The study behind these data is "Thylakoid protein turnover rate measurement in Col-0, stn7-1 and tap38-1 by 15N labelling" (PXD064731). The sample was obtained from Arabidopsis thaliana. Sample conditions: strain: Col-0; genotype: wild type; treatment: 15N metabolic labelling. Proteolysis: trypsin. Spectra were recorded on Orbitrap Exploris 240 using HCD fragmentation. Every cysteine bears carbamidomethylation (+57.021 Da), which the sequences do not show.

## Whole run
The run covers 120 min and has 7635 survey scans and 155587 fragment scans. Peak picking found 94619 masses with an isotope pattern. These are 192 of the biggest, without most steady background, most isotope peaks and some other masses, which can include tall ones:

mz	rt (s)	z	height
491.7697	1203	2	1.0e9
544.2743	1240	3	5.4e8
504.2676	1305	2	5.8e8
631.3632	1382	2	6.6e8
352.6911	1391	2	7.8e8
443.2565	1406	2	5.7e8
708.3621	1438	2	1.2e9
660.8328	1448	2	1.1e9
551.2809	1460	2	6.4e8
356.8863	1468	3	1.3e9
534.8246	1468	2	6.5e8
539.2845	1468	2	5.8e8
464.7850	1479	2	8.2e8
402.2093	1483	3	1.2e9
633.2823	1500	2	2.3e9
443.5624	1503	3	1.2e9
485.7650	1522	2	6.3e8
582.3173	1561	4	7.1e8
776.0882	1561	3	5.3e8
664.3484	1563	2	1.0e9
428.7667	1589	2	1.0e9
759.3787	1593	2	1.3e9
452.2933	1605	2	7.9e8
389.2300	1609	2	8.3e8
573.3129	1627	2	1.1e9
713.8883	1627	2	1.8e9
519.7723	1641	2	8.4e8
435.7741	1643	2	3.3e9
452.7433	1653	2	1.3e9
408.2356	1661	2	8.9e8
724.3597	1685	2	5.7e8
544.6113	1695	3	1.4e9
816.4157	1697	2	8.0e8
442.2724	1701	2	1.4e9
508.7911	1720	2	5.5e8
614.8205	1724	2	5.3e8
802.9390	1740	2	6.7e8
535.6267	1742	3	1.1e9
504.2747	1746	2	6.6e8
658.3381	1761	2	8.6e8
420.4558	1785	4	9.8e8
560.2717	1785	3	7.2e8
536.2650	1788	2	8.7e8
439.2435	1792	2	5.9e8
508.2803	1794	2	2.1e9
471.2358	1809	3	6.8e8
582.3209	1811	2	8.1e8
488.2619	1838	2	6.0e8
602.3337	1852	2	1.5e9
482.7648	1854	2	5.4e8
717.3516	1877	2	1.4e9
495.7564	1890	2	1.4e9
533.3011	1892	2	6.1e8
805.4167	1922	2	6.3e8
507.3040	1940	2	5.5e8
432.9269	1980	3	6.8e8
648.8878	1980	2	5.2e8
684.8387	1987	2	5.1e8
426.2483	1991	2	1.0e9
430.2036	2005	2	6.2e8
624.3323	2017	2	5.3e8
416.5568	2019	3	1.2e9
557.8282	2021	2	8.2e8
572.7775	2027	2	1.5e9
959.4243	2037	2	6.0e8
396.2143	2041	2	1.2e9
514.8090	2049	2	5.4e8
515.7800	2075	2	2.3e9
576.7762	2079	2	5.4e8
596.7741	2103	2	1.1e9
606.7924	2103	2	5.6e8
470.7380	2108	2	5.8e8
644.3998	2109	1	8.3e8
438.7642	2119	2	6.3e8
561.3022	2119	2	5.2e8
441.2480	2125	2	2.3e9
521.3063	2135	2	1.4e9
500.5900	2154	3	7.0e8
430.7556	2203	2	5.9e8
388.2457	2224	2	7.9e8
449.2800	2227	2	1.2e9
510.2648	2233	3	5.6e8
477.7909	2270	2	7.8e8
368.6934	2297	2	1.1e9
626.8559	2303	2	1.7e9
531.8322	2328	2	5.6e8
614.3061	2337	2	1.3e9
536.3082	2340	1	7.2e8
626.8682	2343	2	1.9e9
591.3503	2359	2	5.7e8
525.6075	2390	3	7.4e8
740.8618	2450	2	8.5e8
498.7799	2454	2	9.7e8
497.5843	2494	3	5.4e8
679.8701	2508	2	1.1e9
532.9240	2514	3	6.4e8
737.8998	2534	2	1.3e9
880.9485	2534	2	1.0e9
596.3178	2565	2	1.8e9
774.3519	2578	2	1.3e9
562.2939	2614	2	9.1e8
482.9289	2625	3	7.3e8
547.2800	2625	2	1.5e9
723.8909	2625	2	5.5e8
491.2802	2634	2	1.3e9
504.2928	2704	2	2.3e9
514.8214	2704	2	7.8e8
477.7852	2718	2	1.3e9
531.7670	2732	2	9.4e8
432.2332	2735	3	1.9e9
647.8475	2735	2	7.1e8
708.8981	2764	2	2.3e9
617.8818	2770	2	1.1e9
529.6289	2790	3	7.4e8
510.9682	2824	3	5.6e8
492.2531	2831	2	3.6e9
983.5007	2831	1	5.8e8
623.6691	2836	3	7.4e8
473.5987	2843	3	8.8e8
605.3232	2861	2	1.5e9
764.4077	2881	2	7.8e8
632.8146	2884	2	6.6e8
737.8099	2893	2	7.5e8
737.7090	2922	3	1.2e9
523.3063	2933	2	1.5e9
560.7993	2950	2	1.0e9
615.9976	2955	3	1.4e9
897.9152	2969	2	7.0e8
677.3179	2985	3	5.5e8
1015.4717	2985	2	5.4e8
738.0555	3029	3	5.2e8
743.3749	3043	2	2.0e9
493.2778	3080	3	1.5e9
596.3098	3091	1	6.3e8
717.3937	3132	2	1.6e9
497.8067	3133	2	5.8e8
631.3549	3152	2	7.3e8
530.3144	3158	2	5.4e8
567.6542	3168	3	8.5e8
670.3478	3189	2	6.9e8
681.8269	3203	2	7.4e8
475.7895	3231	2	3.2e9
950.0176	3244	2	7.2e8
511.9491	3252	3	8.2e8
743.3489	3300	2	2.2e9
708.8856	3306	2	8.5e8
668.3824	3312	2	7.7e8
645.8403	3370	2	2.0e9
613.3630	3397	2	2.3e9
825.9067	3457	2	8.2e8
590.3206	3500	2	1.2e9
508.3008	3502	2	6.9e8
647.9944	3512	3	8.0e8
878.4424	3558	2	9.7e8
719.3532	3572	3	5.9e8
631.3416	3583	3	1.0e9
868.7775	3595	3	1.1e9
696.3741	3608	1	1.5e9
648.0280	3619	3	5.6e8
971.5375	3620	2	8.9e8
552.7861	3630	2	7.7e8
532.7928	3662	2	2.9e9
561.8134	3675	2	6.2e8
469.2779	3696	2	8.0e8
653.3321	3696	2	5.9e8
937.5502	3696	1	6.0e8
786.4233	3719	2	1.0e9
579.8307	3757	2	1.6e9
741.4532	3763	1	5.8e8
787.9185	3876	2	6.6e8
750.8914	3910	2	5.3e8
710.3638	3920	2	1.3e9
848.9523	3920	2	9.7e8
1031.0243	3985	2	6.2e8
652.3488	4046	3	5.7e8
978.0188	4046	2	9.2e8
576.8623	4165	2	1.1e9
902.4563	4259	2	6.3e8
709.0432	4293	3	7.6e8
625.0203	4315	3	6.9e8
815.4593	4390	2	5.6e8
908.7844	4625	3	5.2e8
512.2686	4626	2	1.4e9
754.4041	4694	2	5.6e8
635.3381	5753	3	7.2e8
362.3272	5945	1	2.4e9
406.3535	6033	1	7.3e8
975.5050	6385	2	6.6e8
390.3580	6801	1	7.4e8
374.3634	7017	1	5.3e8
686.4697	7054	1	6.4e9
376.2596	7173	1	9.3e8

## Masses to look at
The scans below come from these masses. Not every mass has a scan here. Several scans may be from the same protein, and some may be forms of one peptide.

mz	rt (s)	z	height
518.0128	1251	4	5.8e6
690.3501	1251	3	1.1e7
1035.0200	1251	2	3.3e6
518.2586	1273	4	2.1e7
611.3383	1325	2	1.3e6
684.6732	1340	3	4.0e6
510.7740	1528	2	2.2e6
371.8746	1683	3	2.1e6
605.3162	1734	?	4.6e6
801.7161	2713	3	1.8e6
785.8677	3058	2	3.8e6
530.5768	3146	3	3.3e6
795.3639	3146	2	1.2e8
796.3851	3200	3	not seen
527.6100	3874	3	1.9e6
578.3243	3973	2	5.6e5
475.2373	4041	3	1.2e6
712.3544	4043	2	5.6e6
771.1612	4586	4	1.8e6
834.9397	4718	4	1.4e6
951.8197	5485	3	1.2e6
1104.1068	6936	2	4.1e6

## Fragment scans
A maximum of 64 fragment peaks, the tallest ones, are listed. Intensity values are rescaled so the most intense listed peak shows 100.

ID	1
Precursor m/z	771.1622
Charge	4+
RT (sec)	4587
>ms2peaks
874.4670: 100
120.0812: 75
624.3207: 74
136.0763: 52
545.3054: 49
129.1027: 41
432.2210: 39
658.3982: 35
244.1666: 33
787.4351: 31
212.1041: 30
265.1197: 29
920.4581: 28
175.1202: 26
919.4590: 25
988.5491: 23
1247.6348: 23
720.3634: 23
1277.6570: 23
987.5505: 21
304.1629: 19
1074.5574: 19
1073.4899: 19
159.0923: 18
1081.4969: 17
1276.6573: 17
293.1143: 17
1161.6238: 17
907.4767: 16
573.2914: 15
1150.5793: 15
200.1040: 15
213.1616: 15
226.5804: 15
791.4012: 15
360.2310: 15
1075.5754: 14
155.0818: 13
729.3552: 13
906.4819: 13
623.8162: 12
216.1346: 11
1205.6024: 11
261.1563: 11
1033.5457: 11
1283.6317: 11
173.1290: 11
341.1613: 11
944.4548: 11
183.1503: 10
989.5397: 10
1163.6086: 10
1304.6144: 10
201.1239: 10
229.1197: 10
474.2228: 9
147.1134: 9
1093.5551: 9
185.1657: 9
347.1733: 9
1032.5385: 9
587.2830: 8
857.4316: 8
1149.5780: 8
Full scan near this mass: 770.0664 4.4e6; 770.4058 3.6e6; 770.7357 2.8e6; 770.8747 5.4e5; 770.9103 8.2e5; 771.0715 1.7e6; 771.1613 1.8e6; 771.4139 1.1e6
Hits: {"VKDALVQFETALSLAPNPIESQAAYYNK via the M+1 peak": "85%"}
Protein: Protein LOW PSII ACCUMULATION 1, chloroplastic (LPA1, Q9SRY4)
Labelled peaks: Imm-F (120.08), Imm-Y (136.08), y(1)-18 (129.10), y(23)^2 (1277.66), y(9) (1073.49), y(6) (729.36), y(2) (261.16), y(11) (1283.63), y(8) (944.45), y(1) (147.11), y(4) (587.28), y(7) (857.43)

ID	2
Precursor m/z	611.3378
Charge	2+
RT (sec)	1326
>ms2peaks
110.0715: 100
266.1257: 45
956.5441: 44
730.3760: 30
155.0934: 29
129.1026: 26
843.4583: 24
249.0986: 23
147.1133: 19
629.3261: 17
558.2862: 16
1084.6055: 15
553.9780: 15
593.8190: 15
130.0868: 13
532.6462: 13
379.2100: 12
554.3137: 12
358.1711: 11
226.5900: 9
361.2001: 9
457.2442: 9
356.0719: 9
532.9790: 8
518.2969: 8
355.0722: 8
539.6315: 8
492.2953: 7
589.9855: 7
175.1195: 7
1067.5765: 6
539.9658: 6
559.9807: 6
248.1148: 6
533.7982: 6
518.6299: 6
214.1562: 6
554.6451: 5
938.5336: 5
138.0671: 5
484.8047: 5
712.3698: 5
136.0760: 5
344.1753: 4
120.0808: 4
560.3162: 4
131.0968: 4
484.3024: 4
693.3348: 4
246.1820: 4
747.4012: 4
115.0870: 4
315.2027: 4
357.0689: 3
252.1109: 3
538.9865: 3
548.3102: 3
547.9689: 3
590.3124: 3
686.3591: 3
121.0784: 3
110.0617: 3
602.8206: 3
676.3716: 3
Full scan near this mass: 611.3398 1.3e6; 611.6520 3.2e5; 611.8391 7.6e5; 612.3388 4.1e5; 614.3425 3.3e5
Hits: {"HQLITATVN[-17.0265]GGK": "70%"}
Protein: Oxygen-evolving enhancer protein 2-1, chloroplastic (PSBP1, Q42029) (or a close relative), if the peptide is right
Labelled peaks: Imm-H (110.07), b(2) (266.13), y(10) (956.54), y(8) (730.38), y(1)-18 (129.10), y(9) (843.46), b(2)-17 (249.10), y(1) (147.11), y(7) (629.33), y(6) (558.29), y(11) (1084.61), y(1)-17 (130.09), b(3) (379.21), y(4) (358.17), b(3)-18 (361.20), y(5) (457.24), b(4) (492.30), y(11)-17 (1067.58), b(2)-18 (248.11), y(11)-18^2 (533.80), y(10)-18 (938.53), y(8)-18 (712.37), p-17^2 (602.82)

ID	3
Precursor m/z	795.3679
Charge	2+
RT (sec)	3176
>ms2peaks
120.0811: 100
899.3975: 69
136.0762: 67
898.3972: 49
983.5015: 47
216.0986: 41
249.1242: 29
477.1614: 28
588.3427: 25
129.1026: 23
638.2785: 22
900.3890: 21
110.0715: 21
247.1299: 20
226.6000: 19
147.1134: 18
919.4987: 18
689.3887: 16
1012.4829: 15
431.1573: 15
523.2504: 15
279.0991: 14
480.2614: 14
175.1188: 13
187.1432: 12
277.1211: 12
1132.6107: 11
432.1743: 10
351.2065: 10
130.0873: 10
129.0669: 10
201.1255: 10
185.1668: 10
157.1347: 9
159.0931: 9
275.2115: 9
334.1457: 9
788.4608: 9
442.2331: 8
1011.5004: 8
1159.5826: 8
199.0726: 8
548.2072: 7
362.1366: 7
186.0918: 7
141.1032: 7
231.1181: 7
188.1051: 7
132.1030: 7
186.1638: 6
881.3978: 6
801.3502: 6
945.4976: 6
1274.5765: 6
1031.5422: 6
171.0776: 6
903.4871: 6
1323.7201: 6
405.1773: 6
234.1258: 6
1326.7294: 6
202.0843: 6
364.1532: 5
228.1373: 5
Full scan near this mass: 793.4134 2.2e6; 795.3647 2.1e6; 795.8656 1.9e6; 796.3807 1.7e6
Hits: {"TNTDFLPYN[+0.9840]GDGFK": "99%"}
Protein: Oxygen-evolving enhancer protein 2-1, chloroplastic (PSBP1, Q42029)
Labelled peaks: Imm-F (120.08), Imm-Y (136.08), y(8) (898.40), b(2) (216.10), y(1)-18 (129.10), y(6) (638.28), y(1) (147.11), y(5) (523.25), b(4) (432.17), y(3) (351.21), y(1)-17 (130.09), b(2)-17 (199.07), a(2) (188.11), y(7) (801.35), internal-TDF (364.15)

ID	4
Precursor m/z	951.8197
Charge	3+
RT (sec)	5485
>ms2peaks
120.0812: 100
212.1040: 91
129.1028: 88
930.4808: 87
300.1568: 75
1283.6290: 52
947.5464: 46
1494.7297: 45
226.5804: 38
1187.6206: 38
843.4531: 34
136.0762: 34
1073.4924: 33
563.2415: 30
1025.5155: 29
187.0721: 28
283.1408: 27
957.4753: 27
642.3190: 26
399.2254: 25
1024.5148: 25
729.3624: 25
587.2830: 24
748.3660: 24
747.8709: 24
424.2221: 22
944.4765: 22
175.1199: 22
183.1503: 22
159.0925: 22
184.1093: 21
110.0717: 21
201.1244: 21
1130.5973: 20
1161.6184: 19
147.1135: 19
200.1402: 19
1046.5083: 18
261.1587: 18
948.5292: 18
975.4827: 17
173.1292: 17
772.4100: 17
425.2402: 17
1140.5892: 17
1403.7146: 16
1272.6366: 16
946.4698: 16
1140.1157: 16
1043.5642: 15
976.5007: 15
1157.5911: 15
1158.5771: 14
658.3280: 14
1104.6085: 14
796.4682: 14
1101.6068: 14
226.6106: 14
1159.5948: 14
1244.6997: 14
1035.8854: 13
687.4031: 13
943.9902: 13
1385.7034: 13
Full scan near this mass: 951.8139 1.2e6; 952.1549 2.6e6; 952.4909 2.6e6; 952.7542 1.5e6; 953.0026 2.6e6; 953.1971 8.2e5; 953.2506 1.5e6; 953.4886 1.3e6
Hits: {"DALVQFETALSLAPNPIESQAAYYNK": "99%"}
Protein: Protein LOW PSII ACCUMULATION 1, chloroplastic (LPA1, Q9SRY4)
Labelled peaks: Imm-F (120.08), y(1)-18 (129.10), b(3) (300.16), y(11) (1283.63), y(13) (1494.73), Imm-Y (136.08), y(9) (1073.49), b(2) (187.07), internal-APN (283.14), b(9)-18 (957.48), y(11)^2 (642.32), b(4) (399.23), y(6) (729.36), y(4) (587.28), y(13)^2 M+1 (748.37), y(13)^2 (747.87), y(3) (424.22), y(1) (147.11), y(2) (261.16), b(9) (975.48), b(11)-18 (1157.59), b(11)-17 (1158.58), y(5) (658.33)

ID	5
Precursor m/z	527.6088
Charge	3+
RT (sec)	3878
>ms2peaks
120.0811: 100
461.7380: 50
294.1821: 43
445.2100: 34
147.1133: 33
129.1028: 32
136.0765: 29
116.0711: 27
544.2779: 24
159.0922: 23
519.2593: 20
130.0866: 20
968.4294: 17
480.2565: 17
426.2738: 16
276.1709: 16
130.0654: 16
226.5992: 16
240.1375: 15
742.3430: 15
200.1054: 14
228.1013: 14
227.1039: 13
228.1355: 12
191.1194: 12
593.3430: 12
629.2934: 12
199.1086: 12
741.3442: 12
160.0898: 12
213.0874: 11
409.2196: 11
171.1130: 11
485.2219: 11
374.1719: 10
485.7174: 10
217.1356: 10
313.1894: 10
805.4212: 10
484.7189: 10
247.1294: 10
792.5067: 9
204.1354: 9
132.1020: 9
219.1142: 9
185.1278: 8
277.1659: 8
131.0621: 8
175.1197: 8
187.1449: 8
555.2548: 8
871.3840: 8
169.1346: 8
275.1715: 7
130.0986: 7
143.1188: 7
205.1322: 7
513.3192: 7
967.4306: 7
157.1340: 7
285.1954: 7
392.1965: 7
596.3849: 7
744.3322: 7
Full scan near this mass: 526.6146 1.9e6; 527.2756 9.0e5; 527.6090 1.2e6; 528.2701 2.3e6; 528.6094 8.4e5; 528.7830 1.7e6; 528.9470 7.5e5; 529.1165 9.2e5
Hits: {"FATILNDPDLASFR via the M+1 peak": "55%", "FATILN[+0.9840]DPDLASFR": "30%"}
Protein: Protein LOW PSII ACCUMULATION 1, chloroplastic (LPA1, Q9SRY4)
Labelled peaks under the best match: Imm-F (120.08), y(4) (480.26), a(2) (191.12), y(5) (593.34), y(3) (409.22), y(7) (805.42), b(2) (219.11), y(1) (175.12), y(3)-17 (392.20)

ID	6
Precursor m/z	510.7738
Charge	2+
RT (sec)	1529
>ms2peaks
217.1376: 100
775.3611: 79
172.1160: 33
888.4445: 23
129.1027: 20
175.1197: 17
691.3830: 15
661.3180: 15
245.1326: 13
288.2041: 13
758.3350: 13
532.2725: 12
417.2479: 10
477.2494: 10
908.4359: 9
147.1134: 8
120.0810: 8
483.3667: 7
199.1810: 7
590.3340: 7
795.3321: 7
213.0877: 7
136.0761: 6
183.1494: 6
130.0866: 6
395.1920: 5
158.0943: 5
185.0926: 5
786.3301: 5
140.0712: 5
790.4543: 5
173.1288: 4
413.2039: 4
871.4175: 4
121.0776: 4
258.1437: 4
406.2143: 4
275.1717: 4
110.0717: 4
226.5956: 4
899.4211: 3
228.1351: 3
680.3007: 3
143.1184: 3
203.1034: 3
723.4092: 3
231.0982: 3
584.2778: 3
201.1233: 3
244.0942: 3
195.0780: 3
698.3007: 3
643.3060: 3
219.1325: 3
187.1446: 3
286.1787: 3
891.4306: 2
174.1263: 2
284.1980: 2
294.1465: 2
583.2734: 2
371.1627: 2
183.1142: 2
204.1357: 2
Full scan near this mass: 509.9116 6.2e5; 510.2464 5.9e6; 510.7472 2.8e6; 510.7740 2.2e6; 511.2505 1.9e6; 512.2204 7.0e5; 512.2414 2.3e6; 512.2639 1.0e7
Hits: {"ETVTLAMQK": "90%"}
Protein: Protein LOW PSII ACCUMULATION 1, chloroplastic (LPA1, Q9SRY4)
Labelled peaks: y(1)-18 (129.10), y(6) (691.38), y(4) (477.25), y(1) (147.11), y(5) (590.33), b(2)-18 (213.09), y(1)-17 (130.09), y(7) (790.45), b(4)-18 (413.20), y(2)-17 (258.14), y(3) (406.21), y(2) (275.17), a(2) (203.10), b(2) (231.10)

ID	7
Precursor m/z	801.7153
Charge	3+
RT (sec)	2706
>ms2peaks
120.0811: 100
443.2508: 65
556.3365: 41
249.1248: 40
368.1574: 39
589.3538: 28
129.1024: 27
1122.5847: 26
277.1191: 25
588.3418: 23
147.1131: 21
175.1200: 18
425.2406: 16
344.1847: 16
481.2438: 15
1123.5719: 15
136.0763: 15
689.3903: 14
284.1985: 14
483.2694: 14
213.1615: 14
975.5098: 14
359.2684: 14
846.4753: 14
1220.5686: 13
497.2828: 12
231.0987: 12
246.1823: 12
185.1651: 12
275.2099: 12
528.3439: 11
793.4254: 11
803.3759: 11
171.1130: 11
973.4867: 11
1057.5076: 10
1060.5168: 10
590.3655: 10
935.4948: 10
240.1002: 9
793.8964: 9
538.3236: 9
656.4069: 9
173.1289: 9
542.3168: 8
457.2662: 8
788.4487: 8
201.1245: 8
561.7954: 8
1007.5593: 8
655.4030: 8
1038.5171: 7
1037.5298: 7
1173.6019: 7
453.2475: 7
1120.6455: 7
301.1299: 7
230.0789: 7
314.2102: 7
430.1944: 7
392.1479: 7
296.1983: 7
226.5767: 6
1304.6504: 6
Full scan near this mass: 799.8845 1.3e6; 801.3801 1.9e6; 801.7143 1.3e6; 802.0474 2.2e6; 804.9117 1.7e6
Hits: {"FEDNFDATSNLNVM[+15.9949]VTPTDKK via the M+1 peak": "75%", "FEDNFDATSN[+0.9840]LNVM[+15.9949]VTPTDKK": "5%"}
Protein: Oxygen-evolving enhancer protein 2-1, chloroplastic (PSBP1, Q42029), if the peptide is right
Labelled peaks under the best match: Imm-F (120.08), a(2) (249.12), y(1)-18 (129.10), b(2) (277.12), y(5) (588.34), y(1) (147.11), y(6) (689.39), y(2) (275.21), y(8) (935.49), y(7) (788.45), b(3) (392.15)

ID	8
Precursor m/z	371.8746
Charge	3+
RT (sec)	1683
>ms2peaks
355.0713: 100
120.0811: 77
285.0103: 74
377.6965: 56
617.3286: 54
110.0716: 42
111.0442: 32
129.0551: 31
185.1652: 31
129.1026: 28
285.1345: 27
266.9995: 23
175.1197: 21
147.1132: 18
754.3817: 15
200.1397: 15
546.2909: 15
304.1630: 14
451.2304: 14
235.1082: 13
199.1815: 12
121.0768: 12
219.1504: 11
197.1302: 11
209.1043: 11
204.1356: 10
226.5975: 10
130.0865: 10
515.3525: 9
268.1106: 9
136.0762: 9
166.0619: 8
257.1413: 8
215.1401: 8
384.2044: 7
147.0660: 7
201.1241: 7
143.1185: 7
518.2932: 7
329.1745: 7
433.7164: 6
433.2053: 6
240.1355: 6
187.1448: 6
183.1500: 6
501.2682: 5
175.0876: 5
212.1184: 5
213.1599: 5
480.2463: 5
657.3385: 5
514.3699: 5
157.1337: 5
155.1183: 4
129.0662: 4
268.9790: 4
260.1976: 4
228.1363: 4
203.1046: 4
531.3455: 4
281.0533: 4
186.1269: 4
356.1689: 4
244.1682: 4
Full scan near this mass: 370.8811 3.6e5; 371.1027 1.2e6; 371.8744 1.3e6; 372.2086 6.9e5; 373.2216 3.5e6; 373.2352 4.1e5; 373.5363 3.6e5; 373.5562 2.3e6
Hits: {"LVFHALEER": "99%"}
Protein: Glycerol-3-phosphate dehydrogenase SDP6, mitochondrial (SDP6, Q9SS48)
Labelled peaks: Imm-F (120.08), y(6)^2 (377.70), y(5) (617.33), Imm-H (110.07), a(2) (185.17), y(1) (175.12), y(6) (754.38), y(4) (546.29), y(2) (304.16), y(7)^2 (451.23), internal-VFH (384.20), y(3) (433.21), b(2) (213.16)

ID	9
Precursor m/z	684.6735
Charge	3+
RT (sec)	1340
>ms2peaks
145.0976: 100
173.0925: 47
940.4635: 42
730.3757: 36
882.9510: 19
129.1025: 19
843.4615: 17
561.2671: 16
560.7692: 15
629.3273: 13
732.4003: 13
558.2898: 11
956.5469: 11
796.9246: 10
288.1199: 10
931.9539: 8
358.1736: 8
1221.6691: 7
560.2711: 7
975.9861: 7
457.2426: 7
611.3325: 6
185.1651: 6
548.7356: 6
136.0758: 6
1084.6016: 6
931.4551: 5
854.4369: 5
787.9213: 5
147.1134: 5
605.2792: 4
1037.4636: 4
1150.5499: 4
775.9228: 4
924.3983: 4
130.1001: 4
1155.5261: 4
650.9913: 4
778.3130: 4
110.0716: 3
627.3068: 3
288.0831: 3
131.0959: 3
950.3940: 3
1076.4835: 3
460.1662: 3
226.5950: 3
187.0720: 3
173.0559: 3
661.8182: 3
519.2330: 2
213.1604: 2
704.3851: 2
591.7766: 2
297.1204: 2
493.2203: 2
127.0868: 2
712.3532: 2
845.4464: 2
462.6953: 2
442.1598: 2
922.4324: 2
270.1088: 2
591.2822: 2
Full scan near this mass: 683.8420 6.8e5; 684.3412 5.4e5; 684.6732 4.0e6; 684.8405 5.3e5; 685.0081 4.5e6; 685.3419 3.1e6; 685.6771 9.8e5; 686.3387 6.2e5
Hits: {"TADGDEGGKHQLITATVN[-17.0265]GGK": "70%"}
Protein: Oxygen-evolving enhancer protein 2-1, chloroplastic (PSBP1, Q42029) (or a close relative), if the peptide is right
Labelled peaks: a(2) (145.10), b(2) (173.09), y(19)^2 (940.46), y(8) (730.38), y(18)^2 (882.95), y(1)-18 (129.10), y(9) (843.46), y(7) (629.33), y(15)^2 (732.40), y(6) (558.29), y(10) (956.55), y(16)^2 (796.92), b(3) (288.12), y(19)-17^2 (931.95), y(4) (358.17), y(12) (1221.67), y(20)^2 (975.99), y(5) (457.24), y(12)^2 (611.33), b(11)^2 (548.74), y(11) (1084.60), y(19)-18^2 (931.46), y(17)^2 (854.44), y(16)-18^2 (787.92), y(1) (147.11), b(12)^2 (605.28), y(20)^3 (650.99), Imm-H (110.07), y(19)^3 (627.31), internal-DGD (288.08), b(10)-18 (950.39), b(5) (460.17), internal-AD (187.07), internal-DG (173.06), b(13)^2 (661.82), b(14)^2 (712.35), b(5)-18 (442.16), b(3)-18 (270.11)

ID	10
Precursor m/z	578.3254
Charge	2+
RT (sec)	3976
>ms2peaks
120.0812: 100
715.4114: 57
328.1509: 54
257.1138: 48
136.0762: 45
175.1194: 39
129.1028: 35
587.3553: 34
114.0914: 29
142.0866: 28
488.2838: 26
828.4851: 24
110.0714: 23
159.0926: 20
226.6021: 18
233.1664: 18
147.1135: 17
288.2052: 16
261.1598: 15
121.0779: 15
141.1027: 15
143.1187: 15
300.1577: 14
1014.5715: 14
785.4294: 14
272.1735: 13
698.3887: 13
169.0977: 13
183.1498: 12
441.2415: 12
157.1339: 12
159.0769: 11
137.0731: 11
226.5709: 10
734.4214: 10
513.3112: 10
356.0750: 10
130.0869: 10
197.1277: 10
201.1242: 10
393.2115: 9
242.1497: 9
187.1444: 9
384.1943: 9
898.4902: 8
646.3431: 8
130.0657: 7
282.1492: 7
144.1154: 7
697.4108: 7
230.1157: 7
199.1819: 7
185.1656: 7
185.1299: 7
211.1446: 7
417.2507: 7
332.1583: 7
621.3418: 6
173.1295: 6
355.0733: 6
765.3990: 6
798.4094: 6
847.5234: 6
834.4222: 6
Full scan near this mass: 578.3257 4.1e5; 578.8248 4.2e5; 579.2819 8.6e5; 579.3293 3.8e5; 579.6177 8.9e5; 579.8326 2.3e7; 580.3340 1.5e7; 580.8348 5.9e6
Hits: {"[+42.0106]-VDAIQVAELR": "99%"}
Protein: TPR repeat-containing thioredoxin TDX (TDX, Q8VWG7)
Labelled peaks: y(6) (715.41), b(3) (328.15), b(2) (257.11), y(1) (175.12), y(5) (587.36), a(1) (114.09), b(1) (142.09), y(4) (488.28), y(7) (828.49), y(2) (288.21), a(3) (300.16), y(9) (1014.57), y(6)-17 (698.39), b(4) (441.24), y(6)-18 (697.41), y(3) (417.25)

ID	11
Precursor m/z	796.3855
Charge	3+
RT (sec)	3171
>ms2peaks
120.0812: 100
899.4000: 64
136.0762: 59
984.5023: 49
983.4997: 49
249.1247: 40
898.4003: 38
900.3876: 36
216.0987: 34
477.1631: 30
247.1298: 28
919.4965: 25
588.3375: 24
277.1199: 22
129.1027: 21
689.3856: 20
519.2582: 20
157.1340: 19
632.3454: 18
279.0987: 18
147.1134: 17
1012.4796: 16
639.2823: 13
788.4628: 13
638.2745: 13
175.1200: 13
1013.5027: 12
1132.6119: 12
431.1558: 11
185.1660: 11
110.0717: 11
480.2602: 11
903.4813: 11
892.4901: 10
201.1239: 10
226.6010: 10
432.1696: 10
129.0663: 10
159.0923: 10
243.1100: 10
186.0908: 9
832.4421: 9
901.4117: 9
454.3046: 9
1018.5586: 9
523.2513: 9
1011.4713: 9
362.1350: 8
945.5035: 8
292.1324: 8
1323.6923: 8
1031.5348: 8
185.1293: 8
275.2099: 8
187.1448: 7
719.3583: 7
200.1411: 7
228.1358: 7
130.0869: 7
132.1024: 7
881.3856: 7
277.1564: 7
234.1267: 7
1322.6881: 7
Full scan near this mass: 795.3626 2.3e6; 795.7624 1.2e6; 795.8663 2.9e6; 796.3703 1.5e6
Hits: {"FEDNFDATSNLNVMVTPTDKK via the M+1 peak": "85%"}
Protein: Oxygen-evolving enhancer protein 2-1, chloroplastic (PSBP1, Q42029)
Labelled peaks: Imm-F (120.08), a(2) (249.12), y(8) (919.50), y(5) (588.34), b(2) (277.12), y(1)-18 (129.10), y(6) (689.39), y(1) (147.11), y(7) (788.46), y(10) (1132.61), y(9) (1018.56), y(2) (275.21), y(1)-17 (130.09)

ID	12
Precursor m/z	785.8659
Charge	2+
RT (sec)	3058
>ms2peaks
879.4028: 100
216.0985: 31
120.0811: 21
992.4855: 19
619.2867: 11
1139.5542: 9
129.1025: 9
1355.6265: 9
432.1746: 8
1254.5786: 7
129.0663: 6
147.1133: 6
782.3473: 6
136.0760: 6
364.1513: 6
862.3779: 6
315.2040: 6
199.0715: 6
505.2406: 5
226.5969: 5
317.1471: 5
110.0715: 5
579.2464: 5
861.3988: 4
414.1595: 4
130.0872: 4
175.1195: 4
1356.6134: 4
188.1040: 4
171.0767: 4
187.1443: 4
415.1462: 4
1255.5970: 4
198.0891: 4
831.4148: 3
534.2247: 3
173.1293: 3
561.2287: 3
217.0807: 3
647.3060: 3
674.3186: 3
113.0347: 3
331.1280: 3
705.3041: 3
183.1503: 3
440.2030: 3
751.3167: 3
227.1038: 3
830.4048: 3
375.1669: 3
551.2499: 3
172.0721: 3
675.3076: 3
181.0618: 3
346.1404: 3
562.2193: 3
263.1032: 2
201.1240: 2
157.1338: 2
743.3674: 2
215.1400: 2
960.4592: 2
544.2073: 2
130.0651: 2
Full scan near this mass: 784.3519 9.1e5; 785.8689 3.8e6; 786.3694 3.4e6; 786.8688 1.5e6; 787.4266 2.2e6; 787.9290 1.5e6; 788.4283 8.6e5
Compared with scan 3, this peptide measures about 19.00 Da lighter. Recurring here: scan 3's b(2), b(4) and y(1). Moved by the same mass: scan 3's y(6) to 619.29, y(7) to 782.35, y(8) to 879.40.
Hits: {"TNTDFLPYNGD[-18.0106]GFK": "85%"}
Protein: Oxygen-evolving enhancer protein 2-1, chloroplastic (PSBP1, Q42029)
Labelled peaks: y(8) (879.40), b(2) (216.10), Imm-F (120.08), y(9) (992.49), y(6) (619.29), y(10) (1139.55), y(1)-18 (129.10), y(12) (1355.63), b(4) (432.17), y(11) (1254.58), y(1) (147.11), y(7) (782.35), Imm-Y (136.08), internal-TDF (364.15), y(8)-17 (862.38), b(2)-17 (199.07), y(5) (505.24), b(3) (317.15), b(5) (579.25), y(8)-18 (861.40), b(4)-18 (414.16), y(1)-17 (130.09), a(2) (188.10), b(4)-17 (415.15), b(2)-18 (198.09), b(5)-18 (561.23), internal-TD (217.08), b(6)-18 (674.32), internal-NTD (331.13), y(8)^2 (440.20), internal-PYN (375.17), a(5) (551.25), internal-NG (172.07), b(6)-17 (675.31), internal-TDF-18 (346.14), b(5)-17 (562.22), internal-DF (263.10)

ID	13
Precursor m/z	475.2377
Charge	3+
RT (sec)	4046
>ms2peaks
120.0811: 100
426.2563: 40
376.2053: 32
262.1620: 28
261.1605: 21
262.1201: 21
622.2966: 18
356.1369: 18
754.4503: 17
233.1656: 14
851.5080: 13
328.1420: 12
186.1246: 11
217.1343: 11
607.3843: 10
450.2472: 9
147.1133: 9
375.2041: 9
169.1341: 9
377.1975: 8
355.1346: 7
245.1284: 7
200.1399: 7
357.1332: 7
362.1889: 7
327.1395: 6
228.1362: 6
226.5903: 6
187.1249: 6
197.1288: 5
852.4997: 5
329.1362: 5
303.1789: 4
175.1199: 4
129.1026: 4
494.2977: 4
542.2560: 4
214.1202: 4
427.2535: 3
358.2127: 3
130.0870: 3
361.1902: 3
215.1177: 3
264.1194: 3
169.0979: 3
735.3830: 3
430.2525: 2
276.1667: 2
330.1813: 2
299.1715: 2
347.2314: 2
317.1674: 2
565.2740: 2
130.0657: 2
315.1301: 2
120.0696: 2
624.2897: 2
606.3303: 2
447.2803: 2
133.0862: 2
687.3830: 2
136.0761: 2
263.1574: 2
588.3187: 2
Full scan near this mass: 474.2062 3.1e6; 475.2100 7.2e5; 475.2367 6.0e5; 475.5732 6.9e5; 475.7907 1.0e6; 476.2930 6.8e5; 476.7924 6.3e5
Hits: {"NLAQDFLGDFGAR": "98%"}
Protein: Probable pterin-4-alpha-carbinolamine dehydratase, chloroplastic (ATP1, Q9LU63)
Labelled peaks: Imm-F (120.08), y(6) (622.30), y(4) (450.25), a(2) (200.14), b(2) (228.14), y(3) (303.18), y(1) (175.12), b(5) (542.26), y(7) (735.38), b(3) (299.17), y(5) (565.27), internal-AQD (315.13)

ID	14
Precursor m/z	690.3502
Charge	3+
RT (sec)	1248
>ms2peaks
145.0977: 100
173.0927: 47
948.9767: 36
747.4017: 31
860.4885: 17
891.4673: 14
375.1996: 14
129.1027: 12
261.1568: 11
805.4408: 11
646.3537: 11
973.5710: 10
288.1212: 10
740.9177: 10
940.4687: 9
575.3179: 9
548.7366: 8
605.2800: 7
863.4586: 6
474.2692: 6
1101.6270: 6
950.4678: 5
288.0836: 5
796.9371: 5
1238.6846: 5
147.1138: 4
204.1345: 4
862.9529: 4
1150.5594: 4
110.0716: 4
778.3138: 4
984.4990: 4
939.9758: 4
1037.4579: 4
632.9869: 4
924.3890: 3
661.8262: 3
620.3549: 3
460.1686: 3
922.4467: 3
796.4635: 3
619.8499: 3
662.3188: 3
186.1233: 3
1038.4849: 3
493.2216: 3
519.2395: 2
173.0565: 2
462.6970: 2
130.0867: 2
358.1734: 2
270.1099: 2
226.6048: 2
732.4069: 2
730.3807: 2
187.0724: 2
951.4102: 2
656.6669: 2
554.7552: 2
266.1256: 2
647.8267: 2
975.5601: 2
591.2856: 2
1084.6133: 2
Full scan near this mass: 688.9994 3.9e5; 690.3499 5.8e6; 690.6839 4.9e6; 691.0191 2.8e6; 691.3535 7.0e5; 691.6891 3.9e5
Hits: {"TADGDEGGKHQLITATVNGGK": "99%"}
Protein: Oxygen-evolving enhancer protein 2-1, chloroplastic (PSBP1, Q42029) (or a close relative)
Labelled peaks: a(2) (145.10), b(2) (173.09), y(19)^2 (948.98), y(8) (747.40), y(9) (860.49), y(18)^2 (891.47), y(4) (375.20), y(1)-18 (129.10), y(3) (261.16), y(16)^2 (805.44), y(7) (646.35), y(10) (973.57), b(3) (288.12), y(15)^2 (740.92), y(19)-17^2 (940.47), y(6) (575.32), b(11)^2 (548.74), b(12)^2 (605.28), y(17)^2 M+1 (863.46), y(5) (474.27), y(11) (1101.63), internal-DGD (288.08), y(12) (1238.68), y(1) (147.11), y(2) (204.13), y(17)^2 (862.95), Imm-H (110.07), y(20)^2 (984.50), y(19)-18^2 (939.98), y(19)^3 (632.99), b(13)^2 (661.83), y(12)^2 M+1 (620.35), b(5) (460.17), y(12)^2 (619.85), y(2)-18 (186.12), internal-DG (173.06), y(1)-17 (130.09), y(4)-17 (358.17), b(3)-18 (270.11), y(15)-17^2 (732.41), y(8)-17 (730.38), internal-AD (187.07), y(20)^3 (656.67), internal-HQ (266.13), y(11)-17 (1084.61)

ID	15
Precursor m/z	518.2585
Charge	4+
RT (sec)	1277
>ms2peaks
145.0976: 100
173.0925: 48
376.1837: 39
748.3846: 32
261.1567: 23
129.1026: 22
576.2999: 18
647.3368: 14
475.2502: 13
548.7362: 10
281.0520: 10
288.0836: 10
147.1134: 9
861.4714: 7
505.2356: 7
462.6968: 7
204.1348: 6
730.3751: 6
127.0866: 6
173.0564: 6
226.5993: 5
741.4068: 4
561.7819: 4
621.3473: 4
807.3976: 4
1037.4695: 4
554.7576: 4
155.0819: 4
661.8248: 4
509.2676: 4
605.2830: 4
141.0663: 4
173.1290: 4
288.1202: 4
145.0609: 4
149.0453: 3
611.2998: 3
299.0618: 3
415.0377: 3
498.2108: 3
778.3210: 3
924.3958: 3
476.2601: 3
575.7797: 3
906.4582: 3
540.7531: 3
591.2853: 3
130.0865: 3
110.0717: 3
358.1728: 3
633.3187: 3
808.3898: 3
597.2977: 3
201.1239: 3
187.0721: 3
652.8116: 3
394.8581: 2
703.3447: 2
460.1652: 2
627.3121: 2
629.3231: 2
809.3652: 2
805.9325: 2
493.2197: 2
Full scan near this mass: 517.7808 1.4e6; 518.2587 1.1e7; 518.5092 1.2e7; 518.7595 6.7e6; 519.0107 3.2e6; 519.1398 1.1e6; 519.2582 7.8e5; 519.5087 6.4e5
Relative to scan 14, this peptide measures about 0.98 Da heavier. Shared peaks include that scan's b(3), b(5), b(11)^2, b(12)^2, b(13)^2, y(1), y(2) and y(3). Shifted by that mass: that scan's y(4) to 376.18, y(5) to 475.25, y(6) to 576.30, y(7) to 647.34, y(8) to 748.38.
Hits: {"TADGDEGGKHQLITATVN[+0.9840]GGK": "99%"}
Protein: Oxygen-evolving enhancer protein 2-1, chloroplastic (PSBP1, Q42029) (or a close relative)
Labelled peaks: a(2) (145.10), b(2) (173.09), y(4) (376.18), y(8) (748.38), y(3) (261.16), y(1)-18 (129.10), y(6) (576.30), y(7) (647.34), y(5) (475.25), b(11)^2 (548.74), internal-DGD (288.08), y(1) (147.11), y(9) (861.47), y(2) (204.13), y(8)-18 (730.38), internal-DG (173.06), y(15)^2 (741.41), b(2)-18 (155.08), b(13)^2 (661.82), b(12)^2 (605.28), internal-TV-28 (173.13), b(3) (288.12), internal-DG-28 (145.06), y(1)-17 (130.09), Imm-H (110.07), y(4)-18 (358.17), y(19)^3 (633.32), internal-TV (201.12), internal-AD (187.07), b(13)-18^2 (652.81), b(14)-18^2 (703.34), b(5) (460.17), y(7)-18 (629.32), y(16)^2 (805.93)

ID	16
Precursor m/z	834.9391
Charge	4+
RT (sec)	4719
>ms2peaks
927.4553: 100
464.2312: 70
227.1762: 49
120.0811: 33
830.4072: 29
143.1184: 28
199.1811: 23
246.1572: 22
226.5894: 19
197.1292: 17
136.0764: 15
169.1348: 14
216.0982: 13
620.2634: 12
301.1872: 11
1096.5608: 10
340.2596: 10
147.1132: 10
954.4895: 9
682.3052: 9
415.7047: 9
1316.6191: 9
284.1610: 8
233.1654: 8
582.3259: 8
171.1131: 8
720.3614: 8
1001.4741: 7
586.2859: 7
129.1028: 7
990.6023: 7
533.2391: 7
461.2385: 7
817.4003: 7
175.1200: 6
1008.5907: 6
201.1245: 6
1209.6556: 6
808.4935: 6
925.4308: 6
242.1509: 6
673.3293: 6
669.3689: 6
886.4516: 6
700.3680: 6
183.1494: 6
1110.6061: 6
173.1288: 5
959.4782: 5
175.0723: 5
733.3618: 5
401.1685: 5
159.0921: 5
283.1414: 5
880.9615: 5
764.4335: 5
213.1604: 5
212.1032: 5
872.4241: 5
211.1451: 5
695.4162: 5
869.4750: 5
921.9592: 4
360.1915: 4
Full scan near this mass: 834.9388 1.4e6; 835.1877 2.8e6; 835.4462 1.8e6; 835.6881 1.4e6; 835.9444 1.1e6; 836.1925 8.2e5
Hits: {"ILIPNASVLSLSQLQCSPVSSSQPPLSGDDAR": "90%"}
Protein: Probable pterin-4-alpha-carbinolamine dehydratase, chloroplastic (ATP1, Q9LU63)
Labelled peaks: y(9) (927.46), y(9)^2 (464.23), b(2) (227.18), y(8) (830.41), a(2) (199.18), y(2) (246.16), internal-PV (197.13), internal-PV-28 (169.13), internal-SQ (216.10), y(6) (620.26), b(3) (340.26), y(8)^2 (415.70), y(13) (1316.62), internal-SPV (284.16), internal-PNASVL (582.33), internal-PVSSSQ (586.29), b(10)-18 (990.60), y(5) (533.24), y(1) (175.12), internal-LS (201.12), b(8) (808.49), internal-QL (242.15), internal-IP-28 (183.15), internal-LS-28 (173.13), internal-SS (175.07), y(7) (733.36), internal-PNA (283.14), internal-VL (213.16), internal-PN (212.10), internal-IP (211.15)

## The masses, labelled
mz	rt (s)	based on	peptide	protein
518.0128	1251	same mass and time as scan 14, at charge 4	TADGDEGGKHQLITATVNGGK	PSBP1 (or a close relative)
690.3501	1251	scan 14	TADGDEGGKHQLITATVNGGK	PSBP1 (or a close relative)
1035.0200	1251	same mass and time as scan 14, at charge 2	TADGDEGGKHQLITATVNGGK	PSBP1 (or a close relative)
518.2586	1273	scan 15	TADGDEGGKHQLITATVN[+0.9840]GGK	PSBP1 (or a close relative)
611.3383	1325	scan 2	HQLITATVN[-17.0265]GGK (uncertain)	PSBP1 (or a close relative), if the peptide is right
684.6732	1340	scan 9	TADGDEGGKHQLITATVN[-17.0265]GGK (uncertain)	PSBP1 (or a close relative), if the peptide is right
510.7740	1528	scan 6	ETVTLAMQK	LPA1
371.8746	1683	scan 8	LVFHALEER	SDP6
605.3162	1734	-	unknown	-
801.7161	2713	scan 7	FEDNFDATSNLNVM[+15.9949]VTPTDKK via the M+1 peak (uncertain)	PSBP1, if the peptide is right
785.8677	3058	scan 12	TNTDFLPYNGD[-18.0106]GFK	PSBP1
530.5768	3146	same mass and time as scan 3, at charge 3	TNTDFLPYN[+0.9840]GDGFK	PSBP1
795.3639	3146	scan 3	TNTDFLPYN[+0.9840]GDGFK	PSBP1
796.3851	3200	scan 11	FEDNFDATSNLNVMVTPTDKK via the M+1 peak	PSBP1
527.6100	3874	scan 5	FATILNDPDLASFR via the M+1 peak (uncertain)	LPA1
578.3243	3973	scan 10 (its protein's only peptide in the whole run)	[+42.0106]-VDAIQVAELR	TDX (rests on one peptide)
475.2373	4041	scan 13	NLAQDFLGDFGAR	ATP1
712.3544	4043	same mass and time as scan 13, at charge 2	NLAQDFLGDFGAR	ATP1
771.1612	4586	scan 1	VKDALVQFETALSLAPNPIESQAAYYNK via the M+1 peak	LPA1
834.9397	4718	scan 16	ILIPNASVLSLSQLQCSPVSSSQPPLSGDDAR	ATP1
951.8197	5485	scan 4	DALVQFETALSLAPNPIESQAAYYNK	LPA1
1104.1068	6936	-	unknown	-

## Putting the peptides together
- Scans 1, 4, 5 and 6: 4 peptides of Protein LOW PSII ACCUMULATION 1, chloroplastic (LPA1, Q9SRY4). These scans cover residues 91-118, 146-159 and 308-316 of its 453 residues.
- Scans 3, 11, 12, 14 and 15: 3 peptides of Oxygen-evolving enhancer protein 2-1, chloroplastic (PSBP1, Q42029). These scans cover residues 91-104, 126-146 and 212-232 of its 263 residues. 1 of the peptides could also come from a close relative. Scans 2, 7 and 9 may belong here too.
- Scans 13 and 16: 2 peptides of Probable pterin-4-alpha-carbinolamine dehydratase, chloroplastic (ATP1, Q9LU63). These scans cover residues 52-64 and 89-120 of its 220 residues.